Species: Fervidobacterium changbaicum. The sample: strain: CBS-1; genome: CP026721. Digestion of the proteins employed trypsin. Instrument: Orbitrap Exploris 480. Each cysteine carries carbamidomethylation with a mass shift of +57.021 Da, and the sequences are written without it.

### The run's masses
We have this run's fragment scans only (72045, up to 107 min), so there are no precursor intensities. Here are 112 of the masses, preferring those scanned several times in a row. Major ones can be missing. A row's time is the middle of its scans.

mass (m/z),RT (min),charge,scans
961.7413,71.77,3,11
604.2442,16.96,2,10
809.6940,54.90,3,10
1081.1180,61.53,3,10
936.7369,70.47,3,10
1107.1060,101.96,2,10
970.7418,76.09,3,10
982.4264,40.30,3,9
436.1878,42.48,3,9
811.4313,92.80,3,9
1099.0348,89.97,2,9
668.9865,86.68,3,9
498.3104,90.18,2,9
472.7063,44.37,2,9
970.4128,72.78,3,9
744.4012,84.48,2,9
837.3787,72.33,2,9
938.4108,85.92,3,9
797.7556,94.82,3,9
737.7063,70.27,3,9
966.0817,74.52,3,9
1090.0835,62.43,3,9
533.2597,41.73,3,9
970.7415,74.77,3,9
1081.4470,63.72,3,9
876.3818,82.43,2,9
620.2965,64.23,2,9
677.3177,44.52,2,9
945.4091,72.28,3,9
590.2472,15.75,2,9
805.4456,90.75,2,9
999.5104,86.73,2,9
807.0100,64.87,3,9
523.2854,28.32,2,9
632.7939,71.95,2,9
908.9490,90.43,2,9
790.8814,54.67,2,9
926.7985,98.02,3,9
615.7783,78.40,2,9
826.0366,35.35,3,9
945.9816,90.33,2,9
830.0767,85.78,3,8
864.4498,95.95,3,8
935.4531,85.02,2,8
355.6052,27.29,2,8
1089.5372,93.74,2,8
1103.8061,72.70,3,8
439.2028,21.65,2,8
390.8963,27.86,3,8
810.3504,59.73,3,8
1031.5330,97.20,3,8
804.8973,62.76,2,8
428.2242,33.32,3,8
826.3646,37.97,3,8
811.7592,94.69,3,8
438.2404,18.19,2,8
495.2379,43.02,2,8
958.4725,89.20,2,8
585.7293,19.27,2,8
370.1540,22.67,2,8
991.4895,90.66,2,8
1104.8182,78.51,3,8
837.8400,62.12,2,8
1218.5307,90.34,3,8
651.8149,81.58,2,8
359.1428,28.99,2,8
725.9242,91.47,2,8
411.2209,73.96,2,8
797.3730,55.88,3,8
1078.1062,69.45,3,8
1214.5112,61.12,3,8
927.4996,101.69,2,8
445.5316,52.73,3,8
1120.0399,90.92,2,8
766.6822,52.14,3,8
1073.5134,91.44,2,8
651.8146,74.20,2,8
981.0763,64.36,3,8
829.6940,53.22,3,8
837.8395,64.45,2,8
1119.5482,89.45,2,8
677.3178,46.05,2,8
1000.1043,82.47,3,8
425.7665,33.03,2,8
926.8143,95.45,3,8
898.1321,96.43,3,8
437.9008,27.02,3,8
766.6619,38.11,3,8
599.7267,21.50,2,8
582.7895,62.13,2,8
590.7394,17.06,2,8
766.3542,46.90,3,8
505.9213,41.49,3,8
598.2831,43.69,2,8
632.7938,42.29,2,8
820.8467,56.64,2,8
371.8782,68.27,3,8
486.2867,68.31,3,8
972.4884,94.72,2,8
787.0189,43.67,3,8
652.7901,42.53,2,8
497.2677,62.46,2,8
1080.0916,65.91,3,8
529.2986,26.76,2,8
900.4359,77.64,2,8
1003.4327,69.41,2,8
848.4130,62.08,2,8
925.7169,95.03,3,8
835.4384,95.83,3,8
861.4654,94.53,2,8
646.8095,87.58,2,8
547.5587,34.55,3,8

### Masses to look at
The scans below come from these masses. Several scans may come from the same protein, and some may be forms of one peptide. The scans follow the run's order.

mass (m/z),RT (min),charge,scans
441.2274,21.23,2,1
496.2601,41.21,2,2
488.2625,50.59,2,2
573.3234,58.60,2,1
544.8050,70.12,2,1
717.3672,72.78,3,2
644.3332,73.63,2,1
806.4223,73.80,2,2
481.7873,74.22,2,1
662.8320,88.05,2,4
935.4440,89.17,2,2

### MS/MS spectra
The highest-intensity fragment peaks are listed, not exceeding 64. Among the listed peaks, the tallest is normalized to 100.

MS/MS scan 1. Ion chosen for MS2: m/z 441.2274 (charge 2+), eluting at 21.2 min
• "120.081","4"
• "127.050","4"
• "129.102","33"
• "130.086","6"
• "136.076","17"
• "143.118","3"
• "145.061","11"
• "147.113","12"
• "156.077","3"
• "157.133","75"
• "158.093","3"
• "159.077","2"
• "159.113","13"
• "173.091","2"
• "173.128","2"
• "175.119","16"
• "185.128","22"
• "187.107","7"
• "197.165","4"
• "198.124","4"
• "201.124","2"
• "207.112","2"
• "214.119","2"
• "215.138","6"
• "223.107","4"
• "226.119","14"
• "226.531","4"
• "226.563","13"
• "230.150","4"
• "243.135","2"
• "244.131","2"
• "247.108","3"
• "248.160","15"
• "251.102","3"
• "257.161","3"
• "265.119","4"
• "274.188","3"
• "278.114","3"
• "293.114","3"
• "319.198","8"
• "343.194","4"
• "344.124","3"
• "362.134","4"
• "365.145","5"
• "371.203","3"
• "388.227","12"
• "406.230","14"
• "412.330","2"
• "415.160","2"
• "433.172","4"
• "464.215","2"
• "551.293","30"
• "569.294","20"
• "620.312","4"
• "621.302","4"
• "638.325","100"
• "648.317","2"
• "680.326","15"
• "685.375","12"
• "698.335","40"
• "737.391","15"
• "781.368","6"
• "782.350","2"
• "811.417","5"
Top hit: GSVSYNVR [high, 99%]
Fragment matches:
ion	m/z
y1	175.119
y2	274.188
y3	388.227
y4	551.293
y5	638.325
y6	737.391
b2	145.061
b3	244.131
y1-NH3	158.093
y2-NH3	257.161
y3-NH3	371.203
y5-H2O	620.312
y5-NH3	621.302
b2-H2O	127.050
b3-H2O	226.119
internal SYN	365.145
internal VSYN	464.215
immonium Y	136.076

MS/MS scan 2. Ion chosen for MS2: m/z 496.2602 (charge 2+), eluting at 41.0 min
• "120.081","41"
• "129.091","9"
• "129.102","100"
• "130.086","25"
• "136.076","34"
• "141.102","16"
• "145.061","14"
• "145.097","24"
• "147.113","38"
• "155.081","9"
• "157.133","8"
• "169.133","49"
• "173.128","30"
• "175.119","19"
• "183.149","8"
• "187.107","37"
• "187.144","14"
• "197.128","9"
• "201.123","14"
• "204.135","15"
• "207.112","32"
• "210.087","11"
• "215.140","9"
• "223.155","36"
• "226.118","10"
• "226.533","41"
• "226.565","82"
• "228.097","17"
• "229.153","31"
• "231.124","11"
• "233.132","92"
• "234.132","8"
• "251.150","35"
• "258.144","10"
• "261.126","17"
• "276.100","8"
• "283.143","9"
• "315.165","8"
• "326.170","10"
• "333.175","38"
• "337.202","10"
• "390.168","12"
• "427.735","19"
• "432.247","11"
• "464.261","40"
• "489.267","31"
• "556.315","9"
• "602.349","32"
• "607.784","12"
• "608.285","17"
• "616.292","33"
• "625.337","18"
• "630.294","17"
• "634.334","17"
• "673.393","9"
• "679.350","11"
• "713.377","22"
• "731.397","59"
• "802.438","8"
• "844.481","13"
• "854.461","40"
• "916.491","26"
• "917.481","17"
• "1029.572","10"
Top hit: M[Oxidation]IELGVGEK [high, 99%]
Fragment matches:
ion	m/z
y1	147.113
y3	333.175
y4	432.247
y5	489.267
y6	602.349
y7	731.397
y8	844.481
b2	261.126
b3	390.168
y1-H2O	129.102
y1-NH3	130.086
y2-H2O	258.144
y3-H2O	315.165
y7-H2O	713.377
b2-CH4SO	197.128
b3-CH4SO	326.170
a2	233.132
p-CH4SO++	464.261

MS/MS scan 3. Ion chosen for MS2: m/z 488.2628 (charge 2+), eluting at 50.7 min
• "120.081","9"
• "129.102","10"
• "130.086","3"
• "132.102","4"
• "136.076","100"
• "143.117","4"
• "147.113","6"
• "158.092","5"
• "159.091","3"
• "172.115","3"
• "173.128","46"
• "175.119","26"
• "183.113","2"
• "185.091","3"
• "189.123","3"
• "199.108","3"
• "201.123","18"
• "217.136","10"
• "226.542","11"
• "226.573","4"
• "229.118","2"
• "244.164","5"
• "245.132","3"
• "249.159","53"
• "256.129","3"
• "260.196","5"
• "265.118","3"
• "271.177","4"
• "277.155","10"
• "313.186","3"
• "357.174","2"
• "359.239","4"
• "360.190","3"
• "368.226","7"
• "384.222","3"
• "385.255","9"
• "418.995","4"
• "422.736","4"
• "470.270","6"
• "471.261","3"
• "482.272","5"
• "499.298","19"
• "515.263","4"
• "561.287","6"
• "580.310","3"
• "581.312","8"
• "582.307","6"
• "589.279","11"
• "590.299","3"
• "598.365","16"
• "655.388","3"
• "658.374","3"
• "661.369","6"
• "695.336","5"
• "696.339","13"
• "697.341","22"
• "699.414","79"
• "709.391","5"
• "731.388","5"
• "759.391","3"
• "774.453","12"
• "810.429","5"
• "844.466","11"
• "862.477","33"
Against scan 2, the neutral mass is about 15.99 Da lighter. The peaks in common include that scan's y1, y7 and y8. Shifted by that mass: scan 2's b2 to 245.132.
Top hit: MIELGVGEK [low, 50%]
Fragment matches:
ion	m/z
y1	147.113
y7	731.388
y8	844.466
y8++	422.736
b2	245.132
y1-H2O	129.102
y1-NH3	130.086
y5-H2O	471.261
a2	217.136

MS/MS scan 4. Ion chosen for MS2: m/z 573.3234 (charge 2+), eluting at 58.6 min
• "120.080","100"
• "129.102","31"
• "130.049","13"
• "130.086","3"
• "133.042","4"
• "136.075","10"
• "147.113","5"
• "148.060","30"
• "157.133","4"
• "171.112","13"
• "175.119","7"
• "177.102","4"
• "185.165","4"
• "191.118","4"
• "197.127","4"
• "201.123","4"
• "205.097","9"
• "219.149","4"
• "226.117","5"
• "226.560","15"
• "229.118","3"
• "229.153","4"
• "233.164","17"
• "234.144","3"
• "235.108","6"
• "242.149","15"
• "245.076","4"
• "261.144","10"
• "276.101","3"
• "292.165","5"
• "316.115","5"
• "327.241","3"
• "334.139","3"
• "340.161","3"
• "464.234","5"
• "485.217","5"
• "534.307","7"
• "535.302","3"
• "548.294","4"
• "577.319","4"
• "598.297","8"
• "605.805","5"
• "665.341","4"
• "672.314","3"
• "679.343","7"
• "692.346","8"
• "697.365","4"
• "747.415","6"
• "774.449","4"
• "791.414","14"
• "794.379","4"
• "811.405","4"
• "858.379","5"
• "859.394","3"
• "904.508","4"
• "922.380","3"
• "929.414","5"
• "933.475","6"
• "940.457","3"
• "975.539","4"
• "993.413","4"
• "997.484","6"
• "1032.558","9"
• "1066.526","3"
Top hit: LGAIVDITESK [high, 99%]
Fragment matches:
ion	m/z
y1	147.113
y2	234.144
y4	464.234
y5	577.319
y6	692.346
y7	791.414
y9	975.539
y10	1032.558
b2	171.112
b3	242.149
y1-H2O	129.102
y1-NH3	130.086
Probably co-isolated: FGENVLM[Oxidation]YR, 2+, precursor 572.78. Ions: y1 175.119, b2 205.097, b3 334.139, y3 485.217, y4 598.297, y5 697.365, y7 940.457

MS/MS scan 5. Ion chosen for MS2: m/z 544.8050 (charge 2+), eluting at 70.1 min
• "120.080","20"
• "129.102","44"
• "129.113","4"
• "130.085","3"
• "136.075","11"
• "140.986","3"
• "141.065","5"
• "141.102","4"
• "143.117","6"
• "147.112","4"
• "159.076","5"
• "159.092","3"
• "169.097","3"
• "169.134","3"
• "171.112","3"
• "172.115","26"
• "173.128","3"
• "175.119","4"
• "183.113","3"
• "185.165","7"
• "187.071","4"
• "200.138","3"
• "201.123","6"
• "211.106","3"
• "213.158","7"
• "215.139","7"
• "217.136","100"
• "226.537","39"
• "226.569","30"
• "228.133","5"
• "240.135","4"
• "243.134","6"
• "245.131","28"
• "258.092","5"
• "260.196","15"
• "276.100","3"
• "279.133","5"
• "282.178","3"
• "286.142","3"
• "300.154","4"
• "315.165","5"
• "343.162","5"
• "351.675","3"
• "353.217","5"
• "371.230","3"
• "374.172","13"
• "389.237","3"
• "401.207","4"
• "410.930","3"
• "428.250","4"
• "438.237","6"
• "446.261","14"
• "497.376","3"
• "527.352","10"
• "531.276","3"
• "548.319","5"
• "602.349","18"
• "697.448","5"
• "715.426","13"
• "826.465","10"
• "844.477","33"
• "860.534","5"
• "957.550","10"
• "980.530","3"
Top hit: MIELGVGEKL [high, 99%]
Fragment matches:
ion	m/z
y2	260.196
y3	389.237
y4	446.261
y6	602.349
y7	715.426
y8	844.477
y9	957.550
b2	245.131
b3	374.172
y3-H2O	371.230
y4-H2O	428.250
y8-H2O	826.465
a2	217.136
internal LG-CO	143.117
internal GE-CO	159.076
internal LG	171.112
internal GE	187.071
internal IE-CO	215.139
internal IE	243.134
internal ELG	300.154
internal GEK	315.165
internal GVGE	343.162

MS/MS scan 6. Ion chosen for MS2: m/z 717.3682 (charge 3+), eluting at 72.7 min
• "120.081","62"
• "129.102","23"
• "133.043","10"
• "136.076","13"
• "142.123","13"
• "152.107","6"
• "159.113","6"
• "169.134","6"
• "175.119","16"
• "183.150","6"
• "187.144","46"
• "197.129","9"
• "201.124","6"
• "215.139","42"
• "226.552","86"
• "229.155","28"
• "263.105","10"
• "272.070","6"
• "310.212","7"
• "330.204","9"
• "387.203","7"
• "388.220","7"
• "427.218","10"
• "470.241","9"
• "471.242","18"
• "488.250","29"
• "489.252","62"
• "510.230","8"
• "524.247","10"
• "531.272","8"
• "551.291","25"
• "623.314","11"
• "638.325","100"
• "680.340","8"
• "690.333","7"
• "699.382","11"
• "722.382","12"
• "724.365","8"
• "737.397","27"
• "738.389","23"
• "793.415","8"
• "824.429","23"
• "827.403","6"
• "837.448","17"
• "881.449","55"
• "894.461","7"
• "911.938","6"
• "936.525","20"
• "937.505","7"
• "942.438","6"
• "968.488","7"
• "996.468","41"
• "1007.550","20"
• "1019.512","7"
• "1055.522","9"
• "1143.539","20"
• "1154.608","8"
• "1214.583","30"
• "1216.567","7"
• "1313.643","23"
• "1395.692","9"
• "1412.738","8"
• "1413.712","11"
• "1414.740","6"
Against scan 1, the neutral mass is about 1268.64 Da heavier. Shared peaks include that scan's y1, y4, y5 and y6. Moved by the same mass: that scan's b2 to 1413.712 (b14 here).
Top hit: LTIDTGHVVAFDGSVSYNVR [high, 99%]
Fragment matches:
ion	m/z
y1	175.119
y4	551.291
y5	638.325
y6	737.397
y7	824.429
y8	881.449
y9	996.468
y10	1143.539
y11	1214.583
y12	1313.643
y13	1412.738
y17++	911.938
y18++	968.488
b2	215.139
b7	738.389
b8	837.448
b9	936.525
b10	1007.550
b11	1154.608
b14	1413.712
b2-H2O	197.129
b3-H2O	310.212
b14-H2O	1395.692
a2	187.144
internal FD	263.105
immonium F	120.081
immonium Y	136.076

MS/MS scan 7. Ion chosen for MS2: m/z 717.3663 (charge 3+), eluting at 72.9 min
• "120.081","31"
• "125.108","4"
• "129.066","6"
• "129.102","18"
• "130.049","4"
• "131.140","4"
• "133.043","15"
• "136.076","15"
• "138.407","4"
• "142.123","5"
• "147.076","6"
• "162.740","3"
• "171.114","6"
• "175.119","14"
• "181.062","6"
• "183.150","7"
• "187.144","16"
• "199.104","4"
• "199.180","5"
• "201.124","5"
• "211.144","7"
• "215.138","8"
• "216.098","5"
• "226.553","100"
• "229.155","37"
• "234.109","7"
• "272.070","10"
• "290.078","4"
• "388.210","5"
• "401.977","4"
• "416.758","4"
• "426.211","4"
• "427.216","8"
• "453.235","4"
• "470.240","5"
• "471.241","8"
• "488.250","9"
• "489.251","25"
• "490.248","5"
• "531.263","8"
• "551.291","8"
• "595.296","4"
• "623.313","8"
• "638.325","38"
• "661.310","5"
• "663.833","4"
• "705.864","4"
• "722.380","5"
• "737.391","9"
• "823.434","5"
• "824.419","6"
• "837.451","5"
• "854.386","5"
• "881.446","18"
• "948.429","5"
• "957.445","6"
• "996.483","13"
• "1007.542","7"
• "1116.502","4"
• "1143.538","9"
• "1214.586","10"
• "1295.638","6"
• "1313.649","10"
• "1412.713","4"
Same precursor as scan 6 and at about the same time. Shared peaks include that scan's y6, y7, y8, y9, y10, y11, y12 and y13.
Top hit: LTIDTGHVVAFDGSVSYNVR [high, 99%]
Fragment matches:
ion	m/z
y1	175.119
y4	551.291
y5	638.325
y6	737.391
y7	824.419
y8	881.446
y9	996.483
y10	1143.538
y11	1214.586
y12	1313.649
y13	1412.713
b2	215.138
b8	837.451
b10	1007.542
b13++	663.833
y12-H2O	1295.638
a2	187.144
immonium F	120.081
immonium Y	136.076

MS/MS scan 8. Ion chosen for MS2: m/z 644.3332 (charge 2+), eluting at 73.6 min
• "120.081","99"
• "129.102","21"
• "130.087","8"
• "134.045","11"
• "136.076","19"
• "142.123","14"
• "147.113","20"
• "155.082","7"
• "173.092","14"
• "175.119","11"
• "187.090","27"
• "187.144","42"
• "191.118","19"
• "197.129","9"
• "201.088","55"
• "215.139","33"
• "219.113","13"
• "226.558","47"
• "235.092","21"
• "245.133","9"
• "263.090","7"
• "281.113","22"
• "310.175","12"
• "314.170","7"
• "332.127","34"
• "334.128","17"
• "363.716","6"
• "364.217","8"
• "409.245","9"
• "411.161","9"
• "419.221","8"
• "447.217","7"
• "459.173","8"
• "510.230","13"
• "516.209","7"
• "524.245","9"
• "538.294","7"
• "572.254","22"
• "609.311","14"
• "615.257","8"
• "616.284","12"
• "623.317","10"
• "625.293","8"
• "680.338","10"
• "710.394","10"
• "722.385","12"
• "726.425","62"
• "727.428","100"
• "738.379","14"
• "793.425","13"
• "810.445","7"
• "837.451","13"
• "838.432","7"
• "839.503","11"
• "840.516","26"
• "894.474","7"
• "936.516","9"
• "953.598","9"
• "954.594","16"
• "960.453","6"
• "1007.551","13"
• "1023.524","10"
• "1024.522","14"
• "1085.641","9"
Compared with scan 7, this peptide measures about 862.43 Da lighter. Recurring here: that scan's b2, b8 and b10. Shifted by that mass: that scan's y10 to 281.113 (y2 here).
Top hit: LTIDTGHVVAFD [medium, 65%]; else ITIDTGHVVAFD [very low, 35%]
Fragment matches, assuming the first:
ion	m/z
y1	134.045
y2	281.113
y9	960.453
b2	215.139
b7	738.379
b8	837.451
b8++	419.221
b9	936.516
b10	1007.551
b2-H2O	197.129
a2	187.144
internal DTGH	411.161
immonium F	120.081

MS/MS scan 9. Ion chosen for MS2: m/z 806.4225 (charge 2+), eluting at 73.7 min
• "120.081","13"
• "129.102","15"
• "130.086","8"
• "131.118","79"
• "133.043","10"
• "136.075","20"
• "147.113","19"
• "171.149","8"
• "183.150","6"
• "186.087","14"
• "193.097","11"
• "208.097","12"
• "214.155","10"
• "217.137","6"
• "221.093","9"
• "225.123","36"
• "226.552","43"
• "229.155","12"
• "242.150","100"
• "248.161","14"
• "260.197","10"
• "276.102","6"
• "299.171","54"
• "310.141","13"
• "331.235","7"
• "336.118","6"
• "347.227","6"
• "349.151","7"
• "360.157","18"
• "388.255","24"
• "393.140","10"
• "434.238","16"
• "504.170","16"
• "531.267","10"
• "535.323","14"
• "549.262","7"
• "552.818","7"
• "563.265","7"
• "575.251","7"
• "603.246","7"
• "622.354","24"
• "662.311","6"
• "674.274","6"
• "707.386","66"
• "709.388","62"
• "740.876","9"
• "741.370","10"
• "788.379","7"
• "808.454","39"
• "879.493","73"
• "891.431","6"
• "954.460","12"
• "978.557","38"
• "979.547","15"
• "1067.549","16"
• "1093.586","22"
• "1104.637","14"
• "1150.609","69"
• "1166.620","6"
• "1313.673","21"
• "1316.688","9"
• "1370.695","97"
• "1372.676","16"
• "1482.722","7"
Top hit: LQGYGDVAVSSFGAIK [high, 99%]
Fragment matches:
ion	m/z
y1	147.113
y2	260.197
y3	331.235
y4	388.255
y5	535.323
y6	622.354
y7	709.388
y8	808.454
y9	879.493
y10	978.557
y11	1093.586
y12	1150.609
y13	1313.673
y14	1370.695
b2	242.150
b3	299.171
y1-H2O	129.102
y1-NH3	130.086
y15-H2O++	740.876
y15-NH3++	741.370
b2-NH3	225.123
a2	214.155
internal QG	186.087
internal GY-CO	193.097
internal GY	221.093
internal YGD	336.118
internal QGY	349.151
internal GYGD	393.140
immonium F	120.081
immonium Y	136.075

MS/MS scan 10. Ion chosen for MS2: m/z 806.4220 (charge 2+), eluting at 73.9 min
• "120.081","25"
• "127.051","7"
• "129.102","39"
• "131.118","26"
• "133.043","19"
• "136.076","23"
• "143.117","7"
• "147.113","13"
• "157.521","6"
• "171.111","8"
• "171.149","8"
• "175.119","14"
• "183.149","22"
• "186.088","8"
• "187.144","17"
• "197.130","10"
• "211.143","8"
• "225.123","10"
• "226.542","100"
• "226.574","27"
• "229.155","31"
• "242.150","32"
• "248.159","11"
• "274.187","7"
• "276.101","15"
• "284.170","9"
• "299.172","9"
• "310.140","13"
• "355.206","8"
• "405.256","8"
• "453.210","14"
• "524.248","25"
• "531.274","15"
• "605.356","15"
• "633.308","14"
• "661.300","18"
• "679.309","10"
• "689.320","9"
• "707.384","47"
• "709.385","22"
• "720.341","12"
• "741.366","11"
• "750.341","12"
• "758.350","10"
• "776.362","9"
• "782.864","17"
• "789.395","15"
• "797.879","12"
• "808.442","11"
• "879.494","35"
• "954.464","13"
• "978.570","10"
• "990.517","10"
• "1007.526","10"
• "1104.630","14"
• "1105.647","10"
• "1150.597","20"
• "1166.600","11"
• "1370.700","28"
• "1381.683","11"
The same precursor as scan 9 and at about the same time. The peaks in common include that scan's b3, y1, y7, y8, y9, y10, y12 and y14.
Top hit: LQGYGDVAVSSFGAIK [high, 99%]
Fragment matches:
ion	m/z
y1	147.113
y7	709.385
y8	808.442
y9	879.494
y10	978.570
y12	1150.597
y14	1370.700
b2	242.150
b3	299.172
y1-H2O	129.102
y15-NH3++	741.366
b2-NH3	225.123
immonium F	120.081
immonium Y	136.076

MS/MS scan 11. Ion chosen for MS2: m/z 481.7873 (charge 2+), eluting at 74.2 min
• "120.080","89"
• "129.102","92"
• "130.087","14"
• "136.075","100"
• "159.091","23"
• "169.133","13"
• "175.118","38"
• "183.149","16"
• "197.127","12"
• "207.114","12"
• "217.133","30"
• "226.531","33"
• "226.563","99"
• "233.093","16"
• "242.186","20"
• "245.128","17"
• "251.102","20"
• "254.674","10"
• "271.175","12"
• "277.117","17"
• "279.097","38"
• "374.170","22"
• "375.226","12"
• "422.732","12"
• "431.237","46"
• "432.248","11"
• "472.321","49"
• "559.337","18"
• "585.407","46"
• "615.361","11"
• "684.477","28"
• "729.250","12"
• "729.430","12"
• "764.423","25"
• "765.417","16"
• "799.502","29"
Top hit: YDVIAIIR [high, 99%]
Fragment matches:
ion	m/z
y1	175.118
y4	472.321
y5	585.407
y6	684.477
y7	799.502
b2	279.097
y2-NH3	271.175
a2	251.102
immonium Y	136.075

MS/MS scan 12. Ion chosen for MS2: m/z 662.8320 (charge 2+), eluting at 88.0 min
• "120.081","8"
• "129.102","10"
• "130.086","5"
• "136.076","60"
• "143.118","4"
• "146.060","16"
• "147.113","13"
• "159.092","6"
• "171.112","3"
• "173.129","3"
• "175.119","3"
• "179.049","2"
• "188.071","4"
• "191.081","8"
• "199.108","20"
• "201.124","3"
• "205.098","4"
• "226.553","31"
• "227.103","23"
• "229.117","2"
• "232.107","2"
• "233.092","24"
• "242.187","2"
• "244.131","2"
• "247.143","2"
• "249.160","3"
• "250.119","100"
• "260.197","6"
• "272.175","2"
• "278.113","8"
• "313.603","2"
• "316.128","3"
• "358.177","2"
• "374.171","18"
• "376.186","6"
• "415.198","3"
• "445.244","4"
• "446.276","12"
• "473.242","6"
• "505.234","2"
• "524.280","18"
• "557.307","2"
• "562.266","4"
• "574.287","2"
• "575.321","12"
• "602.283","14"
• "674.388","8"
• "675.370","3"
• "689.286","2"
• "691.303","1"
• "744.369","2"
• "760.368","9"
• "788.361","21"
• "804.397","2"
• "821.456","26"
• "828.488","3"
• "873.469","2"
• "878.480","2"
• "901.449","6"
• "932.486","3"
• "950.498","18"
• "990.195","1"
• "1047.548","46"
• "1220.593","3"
Top hit: NYPEFVEWIK [high, 99%]
Fragment matches:
ion	m/z
y1	147.113
y2	260.197
y3	446.276
y4	575.321
y5	674.388
y6	821.456
y7	950.498
y8	1047.548
y8++	524.280
b2	278.113
y1-H2O	129.102
y1-NH3	130.086
y2-H2O	242.187
y4-H2O	557.307
y7-H2O	932.486
a2	250.119
internal PE-CO	199.108
internal VE-CO	201.124
internal PE	227.103
internal VE	229.117
internal FV	247.143
internal EW	316.128
internal EFV-H2O	358.177
internal PEF	374.171
internal EFV	376.186
internal VEW	415.198
internal PEFV	473.242
internal FVEW	562.266
internal PEFVE	602.283
internal PEFVEW	788.361
immonium F	120.081
immonium Y	136.076
immonium W	159.092

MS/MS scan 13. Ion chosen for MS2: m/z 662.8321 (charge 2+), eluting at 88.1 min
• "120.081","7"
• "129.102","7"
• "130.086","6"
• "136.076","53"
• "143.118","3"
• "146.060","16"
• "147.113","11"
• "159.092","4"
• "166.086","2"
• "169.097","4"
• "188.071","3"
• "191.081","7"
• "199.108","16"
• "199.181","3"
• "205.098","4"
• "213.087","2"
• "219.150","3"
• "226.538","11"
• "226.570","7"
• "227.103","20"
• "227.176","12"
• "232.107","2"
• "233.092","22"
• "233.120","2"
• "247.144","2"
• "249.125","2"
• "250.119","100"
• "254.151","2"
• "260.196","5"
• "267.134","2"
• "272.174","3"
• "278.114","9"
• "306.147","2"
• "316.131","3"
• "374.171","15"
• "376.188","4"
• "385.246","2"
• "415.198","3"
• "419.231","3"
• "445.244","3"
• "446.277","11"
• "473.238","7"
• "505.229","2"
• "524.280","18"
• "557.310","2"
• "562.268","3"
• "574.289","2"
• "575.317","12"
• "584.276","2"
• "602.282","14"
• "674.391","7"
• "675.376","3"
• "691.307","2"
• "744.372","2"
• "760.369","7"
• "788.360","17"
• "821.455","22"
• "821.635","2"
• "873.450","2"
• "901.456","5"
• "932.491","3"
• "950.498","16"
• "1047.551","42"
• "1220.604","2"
The same precursor as scan 12 and at about the same time. The peaks in common include scan 12's y2, y3, y4, y5, y6, y7, y8 and y8++.
Top hit: NYPEFVEWIK [high, 99%]
Fragment matches:
ion	m/z
y1	147.113
y2	260.196
y3	446.277
y4	575.317
y5	674.391
y6	821.455
y7	950.498
y8	1047.551
y8++	524.280
b2	278.114
y1-H2O	129.102
y1-NH3	130.086
y4-H2O	557.310
y7-H2O	932.491
a2	250.119
internal PE-CO	199.108
internal FV-CO	219.150
internal PE	227.103
internal FV	247.144
internal EW	316.131
internal PEF	374.171
internal EFV	376.188
internal VEW	415.198
internal PEFV	473.238
internal EFVE	505.229
internal FVEW	562.268
internal PEFVE	602.282
internal PEFVEW	788.360
immonium F	120.081
immonium Y	136.076
immonium W	159.092

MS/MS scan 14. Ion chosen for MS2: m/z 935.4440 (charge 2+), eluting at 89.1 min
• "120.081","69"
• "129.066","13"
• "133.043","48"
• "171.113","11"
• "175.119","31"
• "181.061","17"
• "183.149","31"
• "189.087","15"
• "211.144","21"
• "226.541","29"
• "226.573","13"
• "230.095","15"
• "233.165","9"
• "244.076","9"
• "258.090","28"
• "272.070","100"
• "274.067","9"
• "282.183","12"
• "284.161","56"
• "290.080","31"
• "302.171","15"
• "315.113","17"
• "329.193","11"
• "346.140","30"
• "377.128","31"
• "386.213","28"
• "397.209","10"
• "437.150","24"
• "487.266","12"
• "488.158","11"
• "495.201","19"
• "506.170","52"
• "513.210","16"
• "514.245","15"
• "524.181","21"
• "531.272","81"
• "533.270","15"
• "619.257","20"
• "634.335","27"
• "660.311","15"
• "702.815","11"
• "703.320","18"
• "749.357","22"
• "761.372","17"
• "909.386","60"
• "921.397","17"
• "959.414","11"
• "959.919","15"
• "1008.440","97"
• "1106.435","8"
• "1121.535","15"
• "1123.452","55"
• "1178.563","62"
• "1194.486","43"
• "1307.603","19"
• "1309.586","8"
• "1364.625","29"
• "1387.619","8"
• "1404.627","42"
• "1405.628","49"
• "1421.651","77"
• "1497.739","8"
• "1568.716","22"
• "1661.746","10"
Top hit: STLFGGEGLVCDFTGPGR [high, 99%]
Fragment matches:
ion	m/z
y1	175.119
y3	329.193
y4	386.213
y5	487.266
y6	634.335
y8	909.386
y11	1178.563
y12	1307.603
y13	1364.625
y14	1421.651
y15	1568.716
b2	189.087
b3	302.171
b11	1121.535
y14-NH3	1404.627
y14-NH3++	702.815
b3-H2O	284.161
internal GL	171.113
internal CDFT	524.181
immonium F	120.081
immonium C(cam)	133.043
y14-NH3++ isotope	703.320
y14-NH3 isotope	1405.628

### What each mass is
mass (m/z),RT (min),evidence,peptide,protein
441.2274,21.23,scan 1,GSVSYNVR,TIGR00266 family protein (A0ABX5QRW5)
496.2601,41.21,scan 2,M[Oxidation]IELGVGEK,TIGR00266 family protein (A0ABX5QRW5)
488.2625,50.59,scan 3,MIELGVGEK (uncertain),"TIGR00266 family protein (A0ABX5QRW5), if the peptide is right"
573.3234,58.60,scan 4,LGAIVDITESK,xseA
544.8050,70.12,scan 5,MIELGVGEKL,TIGR00266 family protein (A0ABX5QRW5)
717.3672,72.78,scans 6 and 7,LTIDTGHVVAFDGSVSYNVR,TIGR00266 family protein (A0ABX5QRW5)
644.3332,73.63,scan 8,LTIDTGHVVAFD (I or L uncertain),TIGR00266 family protein (A0ABX5QRW5)
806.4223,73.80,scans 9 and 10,LQGYGDVAVSSFGAIK,TIGR00266 family protein (A0ABX5QRW5)
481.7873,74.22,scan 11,YDVIAIIR,xseA
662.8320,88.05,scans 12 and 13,NYPEFVEWIK,TIGR00266 family protein (A0ABX5QRW5)
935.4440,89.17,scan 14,STLFGGEGLVCDFTGPGR,TIGR00266 family protein (A0ABX5QRW5)

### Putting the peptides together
- Scans 1, 2, 5, 6, 7, 8, 9, 10, 12, 13 and 14: 8 peptides of TIGR00266 family protein (CBS1_04725, A0ABX5QRW5). These scans cover residues 130-174, 181-198 and 205-214 of its 224 residues. Scan 3 may belong here too.
- Scans 4 and 11: 2 peptides of Exodeoxyribonuclease 7 large subunit (xseA, A0ABX5QT21). These scans cover residues 227-234 and 316-326 of its 493 residues.